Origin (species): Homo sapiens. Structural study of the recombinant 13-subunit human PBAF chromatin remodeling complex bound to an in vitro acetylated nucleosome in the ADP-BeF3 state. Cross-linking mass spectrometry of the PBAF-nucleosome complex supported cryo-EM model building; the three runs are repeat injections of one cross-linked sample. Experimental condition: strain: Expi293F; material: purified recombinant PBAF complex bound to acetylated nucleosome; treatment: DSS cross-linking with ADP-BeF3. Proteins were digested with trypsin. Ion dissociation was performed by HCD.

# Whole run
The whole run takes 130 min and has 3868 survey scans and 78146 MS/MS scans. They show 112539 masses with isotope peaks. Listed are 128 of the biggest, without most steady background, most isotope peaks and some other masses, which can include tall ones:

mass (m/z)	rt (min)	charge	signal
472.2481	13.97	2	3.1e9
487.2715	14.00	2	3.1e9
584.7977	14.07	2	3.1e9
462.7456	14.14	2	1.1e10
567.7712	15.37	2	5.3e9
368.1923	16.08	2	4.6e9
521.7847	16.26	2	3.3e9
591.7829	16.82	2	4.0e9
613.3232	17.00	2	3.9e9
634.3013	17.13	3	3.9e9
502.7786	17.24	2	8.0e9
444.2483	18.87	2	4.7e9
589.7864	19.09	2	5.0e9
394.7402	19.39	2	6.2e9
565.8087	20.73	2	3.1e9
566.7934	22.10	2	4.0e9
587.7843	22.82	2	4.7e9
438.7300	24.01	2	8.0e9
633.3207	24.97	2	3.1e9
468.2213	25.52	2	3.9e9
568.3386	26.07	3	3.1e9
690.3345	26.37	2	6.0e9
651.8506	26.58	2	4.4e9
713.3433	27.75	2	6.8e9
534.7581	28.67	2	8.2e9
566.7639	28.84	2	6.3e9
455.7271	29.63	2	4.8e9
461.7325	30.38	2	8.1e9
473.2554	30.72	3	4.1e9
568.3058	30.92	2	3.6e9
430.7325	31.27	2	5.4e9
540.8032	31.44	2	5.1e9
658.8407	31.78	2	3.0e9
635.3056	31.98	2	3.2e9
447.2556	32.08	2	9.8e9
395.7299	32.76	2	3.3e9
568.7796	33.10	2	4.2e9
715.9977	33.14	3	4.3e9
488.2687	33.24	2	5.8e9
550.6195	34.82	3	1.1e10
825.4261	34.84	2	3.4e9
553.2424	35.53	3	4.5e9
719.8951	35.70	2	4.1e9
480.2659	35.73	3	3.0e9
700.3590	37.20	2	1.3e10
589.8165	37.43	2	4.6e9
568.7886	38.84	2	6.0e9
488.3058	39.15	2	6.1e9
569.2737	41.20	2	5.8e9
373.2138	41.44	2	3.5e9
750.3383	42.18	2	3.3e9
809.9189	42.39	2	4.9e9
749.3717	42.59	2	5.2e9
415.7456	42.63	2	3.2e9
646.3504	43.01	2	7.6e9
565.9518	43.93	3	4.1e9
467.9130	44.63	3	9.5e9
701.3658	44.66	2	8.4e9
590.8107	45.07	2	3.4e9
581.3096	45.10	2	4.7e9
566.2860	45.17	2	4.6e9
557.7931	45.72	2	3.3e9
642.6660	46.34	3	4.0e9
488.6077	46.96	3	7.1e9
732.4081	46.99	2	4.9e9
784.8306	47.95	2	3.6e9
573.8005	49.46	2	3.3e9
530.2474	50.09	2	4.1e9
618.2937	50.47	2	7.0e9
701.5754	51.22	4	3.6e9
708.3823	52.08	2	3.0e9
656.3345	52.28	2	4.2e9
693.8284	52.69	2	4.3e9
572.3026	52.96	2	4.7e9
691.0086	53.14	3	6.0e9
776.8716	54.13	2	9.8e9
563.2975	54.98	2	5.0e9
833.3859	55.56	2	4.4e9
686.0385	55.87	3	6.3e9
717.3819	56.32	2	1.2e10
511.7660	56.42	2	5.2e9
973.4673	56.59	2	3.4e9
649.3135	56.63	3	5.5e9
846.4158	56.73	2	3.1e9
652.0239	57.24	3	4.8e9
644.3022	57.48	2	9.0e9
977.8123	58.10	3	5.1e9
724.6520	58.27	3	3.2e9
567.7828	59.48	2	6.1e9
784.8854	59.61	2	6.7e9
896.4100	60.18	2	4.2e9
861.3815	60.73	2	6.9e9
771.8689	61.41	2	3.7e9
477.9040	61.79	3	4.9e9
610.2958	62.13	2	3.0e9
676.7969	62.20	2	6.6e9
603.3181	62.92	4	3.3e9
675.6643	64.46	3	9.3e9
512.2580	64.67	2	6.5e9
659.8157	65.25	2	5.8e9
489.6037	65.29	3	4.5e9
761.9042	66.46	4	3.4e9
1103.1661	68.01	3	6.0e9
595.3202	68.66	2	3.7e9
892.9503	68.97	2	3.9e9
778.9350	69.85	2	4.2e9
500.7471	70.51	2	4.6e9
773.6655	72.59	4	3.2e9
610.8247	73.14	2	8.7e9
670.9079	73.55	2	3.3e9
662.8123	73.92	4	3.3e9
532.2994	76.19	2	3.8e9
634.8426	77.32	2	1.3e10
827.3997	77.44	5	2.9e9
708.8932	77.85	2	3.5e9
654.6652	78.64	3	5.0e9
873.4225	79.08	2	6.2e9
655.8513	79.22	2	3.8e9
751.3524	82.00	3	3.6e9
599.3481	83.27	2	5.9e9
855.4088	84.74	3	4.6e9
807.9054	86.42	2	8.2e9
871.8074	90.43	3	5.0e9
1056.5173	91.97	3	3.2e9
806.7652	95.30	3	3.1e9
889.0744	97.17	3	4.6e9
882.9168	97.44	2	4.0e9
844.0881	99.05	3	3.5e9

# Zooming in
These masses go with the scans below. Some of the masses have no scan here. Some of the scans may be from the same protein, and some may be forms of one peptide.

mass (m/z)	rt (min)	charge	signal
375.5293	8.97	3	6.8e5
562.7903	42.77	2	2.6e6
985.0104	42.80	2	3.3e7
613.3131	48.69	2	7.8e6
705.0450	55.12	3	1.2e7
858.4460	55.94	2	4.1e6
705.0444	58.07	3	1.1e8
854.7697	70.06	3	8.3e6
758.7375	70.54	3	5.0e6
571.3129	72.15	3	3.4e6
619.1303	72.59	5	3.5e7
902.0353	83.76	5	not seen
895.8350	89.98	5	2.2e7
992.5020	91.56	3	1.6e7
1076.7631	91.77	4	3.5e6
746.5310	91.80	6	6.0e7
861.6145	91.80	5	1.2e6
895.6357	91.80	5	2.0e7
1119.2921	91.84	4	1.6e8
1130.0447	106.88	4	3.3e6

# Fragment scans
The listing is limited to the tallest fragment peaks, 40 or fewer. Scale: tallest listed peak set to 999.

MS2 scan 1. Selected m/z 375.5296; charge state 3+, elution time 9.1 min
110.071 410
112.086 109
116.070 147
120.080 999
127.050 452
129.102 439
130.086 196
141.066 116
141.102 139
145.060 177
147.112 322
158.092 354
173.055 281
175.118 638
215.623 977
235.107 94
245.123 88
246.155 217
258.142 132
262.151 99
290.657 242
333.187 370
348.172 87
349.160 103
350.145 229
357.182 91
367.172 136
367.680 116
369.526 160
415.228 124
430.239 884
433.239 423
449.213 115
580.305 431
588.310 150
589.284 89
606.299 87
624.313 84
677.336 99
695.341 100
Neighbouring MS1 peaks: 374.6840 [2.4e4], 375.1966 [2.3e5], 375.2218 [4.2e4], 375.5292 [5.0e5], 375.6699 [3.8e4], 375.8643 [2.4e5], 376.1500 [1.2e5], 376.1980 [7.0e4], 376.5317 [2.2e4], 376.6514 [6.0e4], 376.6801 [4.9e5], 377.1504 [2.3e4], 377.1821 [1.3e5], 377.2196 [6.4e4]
Matched peaks:
y1: 175.118
y2: 262.151
y3: 333.187
y4: 430.239
y4++: 215.623
y6: 588.310
b3: 367.172
b6: 624.313
b7: 695.341
b7++: 348.172
y1-NH3: 158.092
y2-NH3: 245.123
b3-H2O: 349.160
b3-NH3: 350.145
b4-NH3: 449.213
b6-H2O: 606.299
b7-H2O: 677.336
parent-H2O+++: 369.526
int(VAS): 258.142
immonium H: 110.071
immonium R-NH3: 112.086
Interpretation: QTHVASAPASR (0.99)
From: AT-rich interactive domain-containing protein 2 (ARID2, Q68CP9)

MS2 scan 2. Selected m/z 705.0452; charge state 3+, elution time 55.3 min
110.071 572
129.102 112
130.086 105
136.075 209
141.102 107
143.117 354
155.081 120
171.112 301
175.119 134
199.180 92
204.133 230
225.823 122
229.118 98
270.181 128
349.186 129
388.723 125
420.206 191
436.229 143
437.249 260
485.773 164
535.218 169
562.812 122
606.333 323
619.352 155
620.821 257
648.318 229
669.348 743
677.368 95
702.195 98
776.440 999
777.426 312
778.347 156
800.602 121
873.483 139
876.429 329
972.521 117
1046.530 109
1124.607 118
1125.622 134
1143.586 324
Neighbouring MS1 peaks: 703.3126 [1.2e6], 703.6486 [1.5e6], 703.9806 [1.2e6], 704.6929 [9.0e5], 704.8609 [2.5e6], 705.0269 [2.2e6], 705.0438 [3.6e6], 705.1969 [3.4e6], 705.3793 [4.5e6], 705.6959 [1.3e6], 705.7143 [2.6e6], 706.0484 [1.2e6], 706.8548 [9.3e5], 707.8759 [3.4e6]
Matched peaks:
y3: 420.206
y5: 648.318
y7: 876.429
y9: 1046.530
y10: 1143.586
y11++: 620.821
y12++: 669.348
b2: 171.112
b3: 270.181
b6: 606.333
b8: 776.440
b8++: 388.723
b9: 873.483
b9++: 437.249
b10++: 485.773
b12: 1124.607
b12++: 562.812
b13++: 619.352
y1-H2O: 129.102
y1-NH3: 130.086
a2: 143.117
int(PG): 155.081
int(VE): 229.118
int(PPPG): 349.186
int(VAQH): 436.229
immonium H: 110.071
Interpretation: AVVAQHVAPPPGIVEIDSE[+57.0215]K (0.65); or AVVAQHVAPPPGIVEIDSEK[+57.0215] (0.10)
Positional isomers that this scan does not fully resolve.
From: AT-rich interactive domain-containing protein 2 (ARID2, Q68CP9), if the peptide is right

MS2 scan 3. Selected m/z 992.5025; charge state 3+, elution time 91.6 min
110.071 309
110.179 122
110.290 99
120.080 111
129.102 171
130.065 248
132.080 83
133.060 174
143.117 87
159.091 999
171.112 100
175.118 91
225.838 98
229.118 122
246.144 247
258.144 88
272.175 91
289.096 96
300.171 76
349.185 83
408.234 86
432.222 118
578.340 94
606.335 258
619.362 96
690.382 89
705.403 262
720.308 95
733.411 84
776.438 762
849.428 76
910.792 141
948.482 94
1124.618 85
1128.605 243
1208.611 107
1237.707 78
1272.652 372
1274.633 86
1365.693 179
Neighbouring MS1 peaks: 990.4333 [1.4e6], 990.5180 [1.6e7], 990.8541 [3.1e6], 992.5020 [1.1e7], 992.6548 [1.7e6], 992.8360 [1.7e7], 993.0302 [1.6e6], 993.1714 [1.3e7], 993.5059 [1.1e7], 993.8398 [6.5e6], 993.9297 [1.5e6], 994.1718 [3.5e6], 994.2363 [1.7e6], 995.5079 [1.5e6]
Matched peaks:
y1: 133.060
y2: 246.144
y3: 432.222
y5: 720.308
b2: 171.112
b6: 606.335
b7: 705.403
b8: 776.438
b12: 1124.618
b13: 1237.707
b13++: 619.362
b15++: 733.411
b22++: 1128.605
b23++: 1208.611
b24++: 1272.652
b25++: 1365.693
y2-NH3: 229.118
a2: 143.117
a6: 578.340
int(EK): 258.144
int(WL-CO): 272.175
int(C[+57.0215]Q): 289.096
int(WL): 300.171
int(PPPG): 349.185
immonium H: 110.071
immonium F: 120.080
immonium W: 159.091
Interpretation: AVVAQHVAPPPGIVEIDSEKFAC[+57.0215]QWLN (0.90)
From: AT-rich interactive domain-containing protein 2 (ARID2, Q68CP9)

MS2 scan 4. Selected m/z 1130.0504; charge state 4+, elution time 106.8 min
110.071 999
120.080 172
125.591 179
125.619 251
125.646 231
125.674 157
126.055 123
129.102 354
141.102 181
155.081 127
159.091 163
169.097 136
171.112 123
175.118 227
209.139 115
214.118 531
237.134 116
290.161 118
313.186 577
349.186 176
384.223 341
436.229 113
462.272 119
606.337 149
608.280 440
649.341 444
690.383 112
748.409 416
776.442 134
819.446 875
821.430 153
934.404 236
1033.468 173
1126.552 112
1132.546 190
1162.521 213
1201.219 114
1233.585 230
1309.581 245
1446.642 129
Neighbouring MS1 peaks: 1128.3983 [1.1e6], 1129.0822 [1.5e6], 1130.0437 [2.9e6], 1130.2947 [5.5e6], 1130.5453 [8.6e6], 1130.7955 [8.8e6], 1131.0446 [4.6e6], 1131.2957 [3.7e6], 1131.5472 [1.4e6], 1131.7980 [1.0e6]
Matched peaks:
y1: 175.118
y5: 608.280
y8: 934.404
y9: 1033.468
y10: 1162.521
y11: 1309.581
y12: 1446.642
y31+++: 1201.219
y32+++: 1233.585
b2: 214.118
b3: 313.186
b4: 384.223
b6: 649.341
b7: 748.409
b8: 819.446
int(AP-CO): 141.102
int(PG): 155.081
int(AP): 169.097
int(VA): 171.112
int(HV-CO): 209.139
int(HV): 237.134
int(PPPG): 349.186
int(VAQH): 436.229
int(PPPGI): 462.272
immonium H: 110.071
immonium F: 120.080
immonium W: 159.091
Interpretation: [+43.0058]-AVVAQHVAPPPGIVEIDSEKFAC[+57.0215]QWLNAHFEVNPDC[+57.0215]SVSR (0.40)
From: AT-rich interactive domain-containing protein 2 (ARID2, Q68CP9), if the peptide is right

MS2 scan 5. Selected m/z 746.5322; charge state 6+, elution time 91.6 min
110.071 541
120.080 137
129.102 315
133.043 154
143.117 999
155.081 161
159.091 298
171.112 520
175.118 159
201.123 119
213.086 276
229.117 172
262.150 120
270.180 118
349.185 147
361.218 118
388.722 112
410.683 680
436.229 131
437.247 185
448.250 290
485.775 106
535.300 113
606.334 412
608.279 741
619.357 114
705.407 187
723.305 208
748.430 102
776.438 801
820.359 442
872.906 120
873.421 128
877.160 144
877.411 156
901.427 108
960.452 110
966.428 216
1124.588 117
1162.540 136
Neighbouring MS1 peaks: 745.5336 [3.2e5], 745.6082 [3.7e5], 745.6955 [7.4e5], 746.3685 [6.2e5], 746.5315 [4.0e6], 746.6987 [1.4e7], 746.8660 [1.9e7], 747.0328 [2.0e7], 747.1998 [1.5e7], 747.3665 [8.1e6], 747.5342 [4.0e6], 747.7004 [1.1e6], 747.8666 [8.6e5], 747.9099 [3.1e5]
Against scan 3, this peptide measures about 1498.66 Da heavier. Shared peaks include that scan's b2, b6, b7, b8 and b13++.
Matched peaks:
y1: 175.118
y2: 262.150
y3: 361.218
y4: 448.250
y5: 608.279
y6: 723.305
y7: 820.359
y7++: 410.683
y15++: 872.906
b2: 171.112
b3: 270.180
b6: 606.334
b7: 705.407
b8: 776.438
b8++: 388.722
b9++: 437.247
b10++: 485.775
b13++: 619.357
a2: 143.117
int(PG): 155.081
int(VE-CO): 201.123
int(PD): 213.086
int(VE): 229.117
int(PPPG): 349.185
int(VAQH): 436.229
immonium H: 110.071
immonium F: 120.080
immonium C(cam): 133.043
immonium W: 159.091
Interpretation: AVVAQHVAPPPGIVEIDSEKFAC[+57.0215]QWLNAHFEVNPDC[+57.0215]SVSR (0.90)
From: AT-rich interactive domain-containing protein 2 (ARID2, Q68CP9)

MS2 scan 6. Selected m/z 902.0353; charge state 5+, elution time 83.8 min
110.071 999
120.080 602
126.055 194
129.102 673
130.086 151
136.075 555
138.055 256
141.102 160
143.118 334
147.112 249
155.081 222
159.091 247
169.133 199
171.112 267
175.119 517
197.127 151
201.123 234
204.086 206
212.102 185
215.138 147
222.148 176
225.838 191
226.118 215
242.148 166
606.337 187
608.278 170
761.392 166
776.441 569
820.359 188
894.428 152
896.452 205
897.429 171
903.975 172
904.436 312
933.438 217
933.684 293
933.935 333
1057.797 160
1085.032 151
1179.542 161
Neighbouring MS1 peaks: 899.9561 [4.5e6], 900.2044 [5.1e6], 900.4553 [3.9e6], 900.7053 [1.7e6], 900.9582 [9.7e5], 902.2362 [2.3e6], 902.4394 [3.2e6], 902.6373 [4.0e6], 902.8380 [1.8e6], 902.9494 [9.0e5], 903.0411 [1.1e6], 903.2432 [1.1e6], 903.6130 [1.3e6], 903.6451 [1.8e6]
Matched peaks:
y1: 175.119
y5: 608.278
y7: 820.359
y30+++: 1179.542
b2: 171.112
b6: 606.337
b8: 776.441
a2: 143.118
immonium H: 110.071
immonium F: 120.080
immonium W: 159.091
Interpretation: AVVAQHVAPPPGIVEIDSEKFAC[+57.0215]QW[+31.9898]LNAHFEVNPDC[+57.0215]SVSR (0.25)
From: AT-rich interactive domain-containing protein 2 (ARID2, Q68CP9), if the peptide is right

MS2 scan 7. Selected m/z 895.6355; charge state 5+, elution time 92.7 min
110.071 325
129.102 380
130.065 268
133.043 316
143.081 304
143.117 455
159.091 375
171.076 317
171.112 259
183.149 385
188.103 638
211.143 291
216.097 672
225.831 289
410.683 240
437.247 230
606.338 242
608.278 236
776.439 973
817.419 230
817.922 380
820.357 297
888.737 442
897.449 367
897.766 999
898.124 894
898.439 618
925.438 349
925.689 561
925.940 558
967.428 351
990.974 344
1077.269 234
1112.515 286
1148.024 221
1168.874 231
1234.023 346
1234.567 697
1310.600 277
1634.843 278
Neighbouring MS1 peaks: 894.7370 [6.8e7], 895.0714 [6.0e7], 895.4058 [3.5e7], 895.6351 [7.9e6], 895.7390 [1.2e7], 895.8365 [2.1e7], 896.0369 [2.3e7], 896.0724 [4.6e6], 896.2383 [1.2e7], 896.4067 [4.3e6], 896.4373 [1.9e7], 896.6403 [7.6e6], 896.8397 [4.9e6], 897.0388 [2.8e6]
Same neutral mass as scan 5, at another charge. The peaks in common include that scan's b2, b6, b8, b9++, y5, y7 and y7++.
Matched peaks:
y5: 608.278
y7: 820.357
y7++: 410.683
y30+++: 1168.874
b2: 171.112
b6: 606.338
b8: 776.439
b9++: 437.247
a2: 143.117
immonium H: 110.071
immonium C(cam): 133.043
immonium W: 159.091
Interpretation: AVVAQHVAPPPGIVEIDSEKFAC[+57.0215]QWLNAHFEVNPDC[+57.0215]SVSR (0.60)
From: AT-rich interactive domain-containing protein 2 (ARID2, Q68CP9), if the peptide is right

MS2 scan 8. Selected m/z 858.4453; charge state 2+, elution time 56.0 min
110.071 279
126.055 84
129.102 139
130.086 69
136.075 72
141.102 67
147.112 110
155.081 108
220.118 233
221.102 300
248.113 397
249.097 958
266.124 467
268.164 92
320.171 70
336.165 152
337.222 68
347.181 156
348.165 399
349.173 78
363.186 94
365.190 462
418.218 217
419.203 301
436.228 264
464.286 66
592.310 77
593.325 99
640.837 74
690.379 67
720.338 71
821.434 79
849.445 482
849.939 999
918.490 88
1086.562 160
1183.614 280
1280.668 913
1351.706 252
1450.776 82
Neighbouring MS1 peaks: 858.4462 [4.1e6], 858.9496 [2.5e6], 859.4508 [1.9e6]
Matched peaks:
y1: 147.112
y3: 363.186
y6: 720.338
y10: 1086.562
y11: 1183.614
y11++: 592.310
y12: 1280.668
y12++: 640.837
y13: 1351.706
y14: 1450.776
b2: 266.124
b3: 365.190
b4: 436.228
y1-H2O: 129.102
y1-NH3: 130.086
b2-H2O: 248.113
b2-NH3: 249.097
b3-H2O: 347.181
b3-NH3: 348.165
b4-H2O: 418.218
b4-NH3: 419.203
parent-H2O++: 849.445
parent-NH3++: 849.939
int(PG): 155.081
int(VAP): 268.164
int(PPGIV): 464.286
int(PPGIVE): 593.325
immonium H: 110.071
Interpretation: QHVAPPPGIVEIDSEK (0.99)
From: AT-rich interactive domain-containing protein 2 (ARID2, Q68CP9)

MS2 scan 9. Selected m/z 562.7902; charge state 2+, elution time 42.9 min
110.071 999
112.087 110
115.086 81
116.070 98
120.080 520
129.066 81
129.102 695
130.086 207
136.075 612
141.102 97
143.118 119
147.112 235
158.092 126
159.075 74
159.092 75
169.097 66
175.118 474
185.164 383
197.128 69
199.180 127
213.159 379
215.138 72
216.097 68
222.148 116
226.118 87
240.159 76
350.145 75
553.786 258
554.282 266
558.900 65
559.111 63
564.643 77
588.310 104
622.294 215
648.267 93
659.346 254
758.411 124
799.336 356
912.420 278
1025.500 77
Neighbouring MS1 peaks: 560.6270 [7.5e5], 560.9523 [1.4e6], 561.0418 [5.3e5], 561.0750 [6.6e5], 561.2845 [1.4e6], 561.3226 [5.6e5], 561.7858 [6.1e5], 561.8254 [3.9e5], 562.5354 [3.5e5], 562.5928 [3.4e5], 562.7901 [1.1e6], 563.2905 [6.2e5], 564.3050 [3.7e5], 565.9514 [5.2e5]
Matched peaks:
y1: 175.118
y6: 588.310
y7: 659.346
y8: 758.411
y1-NH3: 158.092
b3-NH3: 350.145
parent-H2O++: 553.786
parent-NH3++: 554.282
immonium H: 110.071
immonium R-NH3: 112.087
Interpretation: QTHVASAPASR (0.80)
From: AT-rich interactive domain-containing protein 2 (ARID2, Q68CP9), if the peptide is right

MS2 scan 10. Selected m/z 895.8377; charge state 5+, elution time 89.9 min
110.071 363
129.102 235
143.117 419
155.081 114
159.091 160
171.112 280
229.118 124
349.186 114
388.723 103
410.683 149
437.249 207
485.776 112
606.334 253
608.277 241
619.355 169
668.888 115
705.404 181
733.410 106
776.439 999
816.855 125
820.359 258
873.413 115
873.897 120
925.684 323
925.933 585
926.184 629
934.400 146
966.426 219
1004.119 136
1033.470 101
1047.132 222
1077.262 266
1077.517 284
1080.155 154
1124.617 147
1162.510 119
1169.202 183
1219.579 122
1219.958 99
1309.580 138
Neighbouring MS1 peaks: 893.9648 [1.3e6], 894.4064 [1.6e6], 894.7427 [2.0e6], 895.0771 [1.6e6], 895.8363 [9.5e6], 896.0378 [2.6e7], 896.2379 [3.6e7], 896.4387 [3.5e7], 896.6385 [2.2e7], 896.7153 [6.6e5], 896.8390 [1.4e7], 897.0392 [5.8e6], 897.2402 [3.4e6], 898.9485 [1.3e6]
Matched peaks:
y5: 608.277
y7: 820.359
y7++: 410.683
y8: 934.400
y9: 1033.470
y10: 1162.510
y11: 1309.580
b2: 171.112
b6: 606.334
b7: 705.404
b8: 776.439
b8++: 388.723
b9++: 437.249
b10++: 485.776
b12: 1124.617
b13++: 619.355
b14++: 668.888
b15++: 733.410
a2: 143.117
int(PG): 155.081
int(VE): 229.118
int(PPPG): 349.186
immonium H: 110.071
immonium W: 159.091
Interpretation: AVVAQHVAPPPGIVEIDSEKFAC[+57.0215]QWLNAHFEVNPDC[+57.0215]SVSR picked at isotope +1 (0.65); or AVVAQHVAPPPGIVEIDSEKFAC[+57.0215]QWLN[+0.9840]AHFEVNPDC[+57.0215]SVSR (0.25)
Either deamidation, or the instrument picked a heavier isotope.
From: AT-rich interactive domain-containing protein 2 (ARID2, Q68CP9)

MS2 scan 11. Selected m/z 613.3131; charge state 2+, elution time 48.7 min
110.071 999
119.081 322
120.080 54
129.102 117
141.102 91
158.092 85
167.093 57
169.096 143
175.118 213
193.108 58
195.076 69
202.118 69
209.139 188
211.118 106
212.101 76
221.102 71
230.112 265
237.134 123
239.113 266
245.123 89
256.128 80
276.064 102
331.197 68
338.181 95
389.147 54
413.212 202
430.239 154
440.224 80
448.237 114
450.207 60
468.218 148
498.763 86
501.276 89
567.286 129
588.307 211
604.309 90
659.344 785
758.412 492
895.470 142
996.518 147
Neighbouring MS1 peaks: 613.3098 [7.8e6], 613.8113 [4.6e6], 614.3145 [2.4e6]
Against scan 1, this peptide measures about 101.04 Da heavier. Recurring here: scan 1's y1, y4 and y6. Shifted by that mass: that scan's b3 to 468.218 (b4 here).
Matched peaks:
y1: 175.118
y4: 430.239
y5: 501.276
y6: 588.307
y7: 659.344
y8: 758.412
y9: 895.470
y9++: 448.237
y10: 996.518
y10++: 498.763
b2: 230.112
b4: 468.218
b5: 567.286
y1-NH3: 158.092
y2-NH3: 245.123
y4-NH3: 413.212
b2-H2O: 212.101
b4-H2O: 450.207
a2: 202.118
a4: 440.224
parent-H2O++: 604.309
int(AP-CO): 141.102
int(AP): 169.096
int(HV-CO): 209.139
int(TH-CO): 211.118
int(TH-H2O): 221.102
int(HV): 237.134
int(TH): 239.113
int(SAP): 256.128
int(THV): 338.181
immonium H: 110.071
Interpretation: TQTHVASAPASR (0.99)
From: AT-rich interactive domain-containing protein 2 (ARID2, Q68CP9)

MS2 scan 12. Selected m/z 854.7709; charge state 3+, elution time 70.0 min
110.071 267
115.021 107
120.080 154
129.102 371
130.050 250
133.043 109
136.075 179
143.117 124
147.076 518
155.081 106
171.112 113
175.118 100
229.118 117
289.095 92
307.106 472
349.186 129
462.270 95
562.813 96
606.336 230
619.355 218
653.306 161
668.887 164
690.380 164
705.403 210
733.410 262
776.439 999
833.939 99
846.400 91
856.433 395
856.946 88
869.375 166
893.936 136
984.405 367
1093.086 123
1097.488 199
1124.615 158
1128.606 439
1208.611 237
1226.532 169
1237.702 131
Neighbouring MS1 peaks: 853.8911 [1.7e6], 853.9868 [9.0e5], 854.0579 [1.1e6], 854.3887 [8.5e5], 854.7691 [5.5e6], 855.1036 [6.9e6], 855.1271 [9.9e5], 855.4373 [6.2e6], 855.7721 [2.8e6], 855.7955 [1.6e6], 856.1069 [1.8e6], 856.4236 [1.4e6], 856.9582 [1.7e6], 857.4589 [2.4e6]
Compared with scan 3, this peptide measures about 413.19 Da lighter. Shared peaks include scan 3's b7, b8, b12, b13, b13++, b15++, b22++ and b23++. Shifted by that mass: that scan's y5 to 307.106 (y2 here).
Matched peaks:
y1: 147.076
y2: 307.106
y5: 653.306
y7: 869.375
y8: 984.405
y9: 1097.488
y10: 1226.532
y16++: 893.936
b2: 171.112
b6: 606.336
b7: 705.403
b8: 776.439
b12: 1124.615
b12++: 562.813
b13: 1237.702
b13++: 619.355
b14++: 668.887
b15++: 733.410
b21++: 1093.086
b22++: 1128.606
b23++: 1208.611
y1-NH3: 130.050
y2-H2O: 289.095
a2: 143.117
int(PG): 155.081
int(VE): 229.118
int(PPPG): 349.186
int(PPPGI): 462.270
immonium H: 110.071
immonium F: 120.080
immonium C(cam): 133.043
Interpretation: AVVAQHVAPPPGIVEIDSEKFAC[+57.0215]Q (0.99)
From: AT-rich interactive domain-containing protein 2 (ARID2, Q68CP9)

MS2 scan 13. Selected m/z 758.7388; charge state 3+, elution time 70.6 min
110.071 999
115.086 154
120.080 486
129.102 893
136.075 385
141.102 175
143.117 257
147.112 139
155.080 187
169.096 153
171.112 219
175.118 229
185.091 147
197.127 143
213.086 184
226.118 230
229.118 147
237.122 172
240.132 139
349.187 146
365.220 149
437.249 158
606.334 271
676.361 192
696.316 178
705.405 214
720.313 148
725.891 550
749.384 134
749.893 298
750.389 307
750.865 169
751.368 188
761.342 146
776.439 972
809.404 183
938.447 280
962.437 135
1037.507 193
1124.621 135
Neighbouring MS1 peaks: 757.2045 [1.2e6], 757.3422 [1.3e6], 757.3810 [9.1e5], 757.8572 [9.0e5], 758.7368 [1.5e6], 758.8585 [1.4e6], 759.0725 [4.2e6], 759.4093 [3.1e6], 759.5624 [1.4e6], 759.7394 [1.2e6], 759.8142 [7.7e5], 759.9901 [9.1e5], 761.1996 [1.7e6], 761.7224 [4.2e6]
Relative to scan 12, the neutral mass is about 288.10 Da lighter. Shared peaks include scan 12's b2, b6, b7, b8 and b12. Moved by the same mass, divided by the ion's charge: scan 12's y8 to 696.316 (y6 here), y9 to 809.404 (y7 here), y10 to 938.447 (y8 here), y16++ to 749.893 (y14++ here).
Matched peaks:
y2: 237.122
y3: 365.220
y6: 696.316
y7: 809.404
y8: 938.447
y9: 1037.507
y14++: 749.893
b2: 171.112
b6: 606.334
b7: 705.405
b8: 776.439
b9++: 437.249
b12: 1124.621
a2: 143.117
int(AP-CO): 141.102
int(PG): 155.080
int(AP): 169.096
int(VE): 229.118
int(PPPG): 349.187
immonium H: 110.071
immonium F: 120.080
y14++ 13C: 750.389
Interpretation: AVVAQHVAPPPGIVEIDSEKFA (0.99)
From: AT-rich interactive domain-containing protein 2 (ARID2, Q68CP9)

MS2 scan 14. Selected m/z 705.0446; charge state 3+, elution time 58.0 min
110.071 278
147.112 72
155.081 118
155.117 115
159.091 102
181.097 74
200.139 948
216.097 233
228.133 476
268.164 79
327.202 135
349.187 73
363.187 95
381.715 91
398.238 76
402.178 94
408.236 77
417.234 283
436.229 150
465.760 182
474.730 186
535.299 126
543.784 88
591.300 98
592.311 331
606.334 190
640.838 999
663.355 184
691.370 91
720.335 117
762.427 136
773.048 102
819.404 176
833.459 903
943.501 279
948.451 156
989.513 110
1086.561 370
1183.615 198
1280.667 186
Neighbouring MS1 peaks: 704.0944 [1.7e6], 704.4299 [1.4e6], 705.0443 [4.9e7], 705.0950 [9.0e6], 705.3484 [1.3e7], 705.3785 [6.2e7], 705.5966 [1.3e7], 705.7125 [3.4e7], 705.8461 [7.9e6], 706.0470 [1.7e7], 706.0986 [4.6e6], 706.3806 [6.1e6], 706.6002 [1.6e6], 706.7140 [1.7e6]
Against scan 8, this peptide measures about 397.24 Da heavier. Recurring here: scan 8's y1, y3, y6, y10, y11, y11++, y12 and y12++. Shifted by that mass: scan 8's b2 to 663.355 (b6 here), b3 to 762.427 (b7 here), b4 to 833.459 (b8 here).
Matched peaks:
y1: 147.112
y3: 363.187
y5: 591.300
y6: 720.335
y7: 819.404
y9: 989.513
y10: 1086.561
y10++: 543.784
y11: 1183.615
y11++: 592.311
y12: 1280.667
y12++: 640.838
y18++: 943.501
b2: 228.133
b3: 327.202
b4: 398.238
b6: 663.355
b7: 762.427
b7++: 381.715
b8: 833.459
b8++: 417.234
b9++: 465.760
a2: 200.139
int(PG): 155.081
int(VAP): 268.164
int(PPPG): 349.187
int(VAQH): 436.229
immonium H: 110.071
Interpretation: [+57.0215]-AVVAQHVAPPPGIVEIDSEK (0.70)
From: AT-rich interactive domain-containing protein 2 (ARID2, Q68CP9), if the peptide is right

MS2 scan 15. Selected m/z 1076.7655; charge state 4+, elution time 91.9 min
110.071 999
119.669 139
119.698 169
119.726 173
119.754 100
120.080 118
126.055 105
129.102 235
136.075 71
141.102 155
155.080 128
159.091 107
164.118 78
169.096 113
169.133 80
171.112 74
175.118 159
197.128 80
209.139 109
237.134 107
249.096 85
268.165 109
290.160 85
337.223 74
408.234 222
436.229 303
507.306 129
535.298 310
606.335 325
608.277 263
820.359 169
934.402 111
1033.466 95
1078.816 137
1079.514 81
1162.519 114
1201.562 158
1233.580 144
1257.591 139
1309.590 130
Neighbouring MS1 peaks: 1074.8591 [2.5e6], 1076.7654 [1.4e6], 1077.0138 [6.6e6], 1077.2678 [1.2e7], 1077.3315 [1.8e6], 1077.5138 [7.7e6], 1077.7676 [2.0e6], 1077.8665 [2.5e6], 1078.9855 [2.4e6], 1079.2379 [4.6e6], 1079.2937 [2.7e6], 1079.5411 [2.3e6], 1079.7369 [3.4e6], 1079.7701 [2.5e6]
Compared with scan 5, this peptide measures about 170.12 Da lighter. Recurring here: that scan's y1, y5 and y7. Moved by the same mass: that scan's b6 to 436.229 (b4 here), b7 to 535.298 (b5 here), b8 to 606.335 (b6 here).
Matched peaks:
y1: 175.118
y5: 608.277
y7: 820.359
y8: 934.402
y9: 1033.466
y10: 1162.519
y11: 1309.590
y32+++: 1233.580
b2: 171.112
b4: 436.229
b5: 535.298
b6: 606.335
a4: 408.234
int(AP-CO): 141.102
int(PG): 155.080
int(AP): 169.096
int(HV-CO): 209.139
int(HV): 237.134
int(VAP): 268.165
immonium H: 110.071
immonium F: 120.080
immonium W: 159.091
Interpretation: VAQHVAPPPGIVEIDSEKFAC[+57.0215]QWLNAHFEVNPDC[+57.0215]SVSR (0.90)
From: AT-rich interactive domain-containing protein 2 (ARID2, Q68CP9)

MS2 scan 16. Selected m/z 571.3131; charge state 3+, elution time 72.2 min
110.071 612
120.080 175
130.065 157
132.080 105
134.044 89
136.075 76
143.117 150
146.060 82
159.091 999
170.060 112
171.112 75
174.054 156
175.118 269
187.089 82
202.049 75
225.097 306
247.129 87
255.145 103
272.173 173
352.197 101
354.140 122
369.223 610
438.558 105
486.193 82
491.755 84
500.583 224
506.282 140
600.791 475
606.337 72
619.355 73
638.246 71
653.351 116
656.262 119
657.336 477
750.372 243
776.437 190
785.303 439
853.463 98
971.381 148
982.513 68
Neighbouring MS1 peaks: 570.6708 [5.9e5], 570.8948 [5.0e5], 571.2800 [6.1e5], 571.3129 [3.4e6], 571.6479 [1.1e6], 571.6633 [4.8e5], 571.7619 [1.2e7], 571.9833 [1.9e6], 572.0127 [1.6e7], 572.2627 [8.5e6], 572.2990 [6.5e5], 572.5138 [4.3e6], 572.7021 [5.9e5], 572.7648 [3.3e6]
Compared with scan 13, the neutral mass is about 562.28 Da lighter. Shared peaks include that scan's b2, b6 and b8. Moved by the same mass: scan 13's y6 to 134.044 (y1 here), y7 to 247.129 (y2 here).
Matched peaks:
y1: 134.044
y2: 247.129
b2: 171.112
b6: 606.337
b8: 776.437
b13++: 619.355
a2: 143.117
immonium H: 110.071
Interpretation: AVVAQHVAPPPGIVEID (0.75)
From: AT-rich interactive domain-containing protein 2 (ARID2, Q68CP9), if the peptide is right

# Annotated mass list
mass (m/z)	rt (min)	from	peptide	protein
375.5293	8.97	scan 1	QTHVASAPASR	ARID2
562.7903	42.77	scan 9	QTHVASAPASR (uncertain)	ARID2, if the peptide is right
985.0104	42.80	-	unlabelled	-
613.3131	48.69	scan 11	TQTHVASAPASR	ARID2
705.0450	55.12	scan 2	AVVAQHVAPPPGIVEIDSE[+57.0215]K (uncertain)	ARID2, if the peptide is right
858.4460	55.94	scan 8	QHVAPPPGIVEIDSEK	ARID2
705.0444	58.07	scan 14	[+57.0215]-AVVAQHVAPPPGIVEIDSEK (uncertain)	ARID2, if the peptide is right
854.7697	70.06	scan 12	AVVAQHVAPPPGIVEIDSEKFAC[+57.0215]Q	ARID2
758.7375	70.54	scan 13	AVVAQHVAPPPGIVEIDSEKFA	ARID2
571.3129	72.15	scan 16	AVVAQHVAPPPGIVEID (uncertain)	ARID2, if the peptide is right
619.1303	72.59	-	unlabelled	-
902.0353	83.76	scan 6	AVVAQHVAPPPGIVEIDSEKFAC[+57.0215]QW[+31.9898]LNAHFEVNPDC[+57.0215]SVSR (only a guess)	ARID2, if the peptide is right
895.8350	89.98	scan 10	AVVAQHVAPPPGIVEIDSEKFAC[+57.0215]QWLNAHFEVNPDC[+57.0215]SVSR picked at isotope +1 (uncertain)	ARID2
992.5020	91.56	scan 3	AVVAQHVAPPPGIVEIDSEKFAC[+57.0215]QWLN	ARID2
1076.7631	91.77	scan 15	VAQHVAPPPGIVEIDSEKFAC[+57.0215]QWLNAHFEVNPDC[+57.0215]SVSR	ARID2
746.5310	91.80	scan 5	AVVAQHVAPPPGIVEIDSEKFAC[+57.0215]QWLNAHFEVNPDC[+57.0215]SVSR	ARID2
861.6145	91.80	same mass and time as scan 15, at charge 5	VAQHVAPPPGIVEIDSEKFAC[+57.0215]QWLNAHFEVNPDC[+57.0215]SVSR	ARID2
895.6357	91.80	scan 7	AVVAQHVAPPPGIVEIDSEKFAC[+57.0215]QWLNAHFEVNPDC[+57.0215]SVSR (uncertain)	ARID2, if the peptide is right
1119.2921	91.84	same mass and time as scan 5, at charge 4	AVVAQHVAPPPGIVEIDSEKFAC[+57.0215]QWLNAHFEVNPDC[+57.0215]SVSR	ARID2
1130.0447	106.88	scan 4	[+43.0058]-AVVAQHVAPPPGIVEIDSEKFAC[+57.0215]QWLNAHFEVNPDC[+57.0215]SVSR (only a guess)	ARID2, if the peptide is right

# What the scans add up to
- Scans 1, 3, 5, 8, 10, 11, 12, 13 and 15: 8 peptides of AT-rich interactive domain-containing protein 2 (ARID2, Q68CP9). These scans cover residues 491-542 of its 1835 residues. Scans 2, 4, 6, 7, 9, 14 and 16 may belong here too.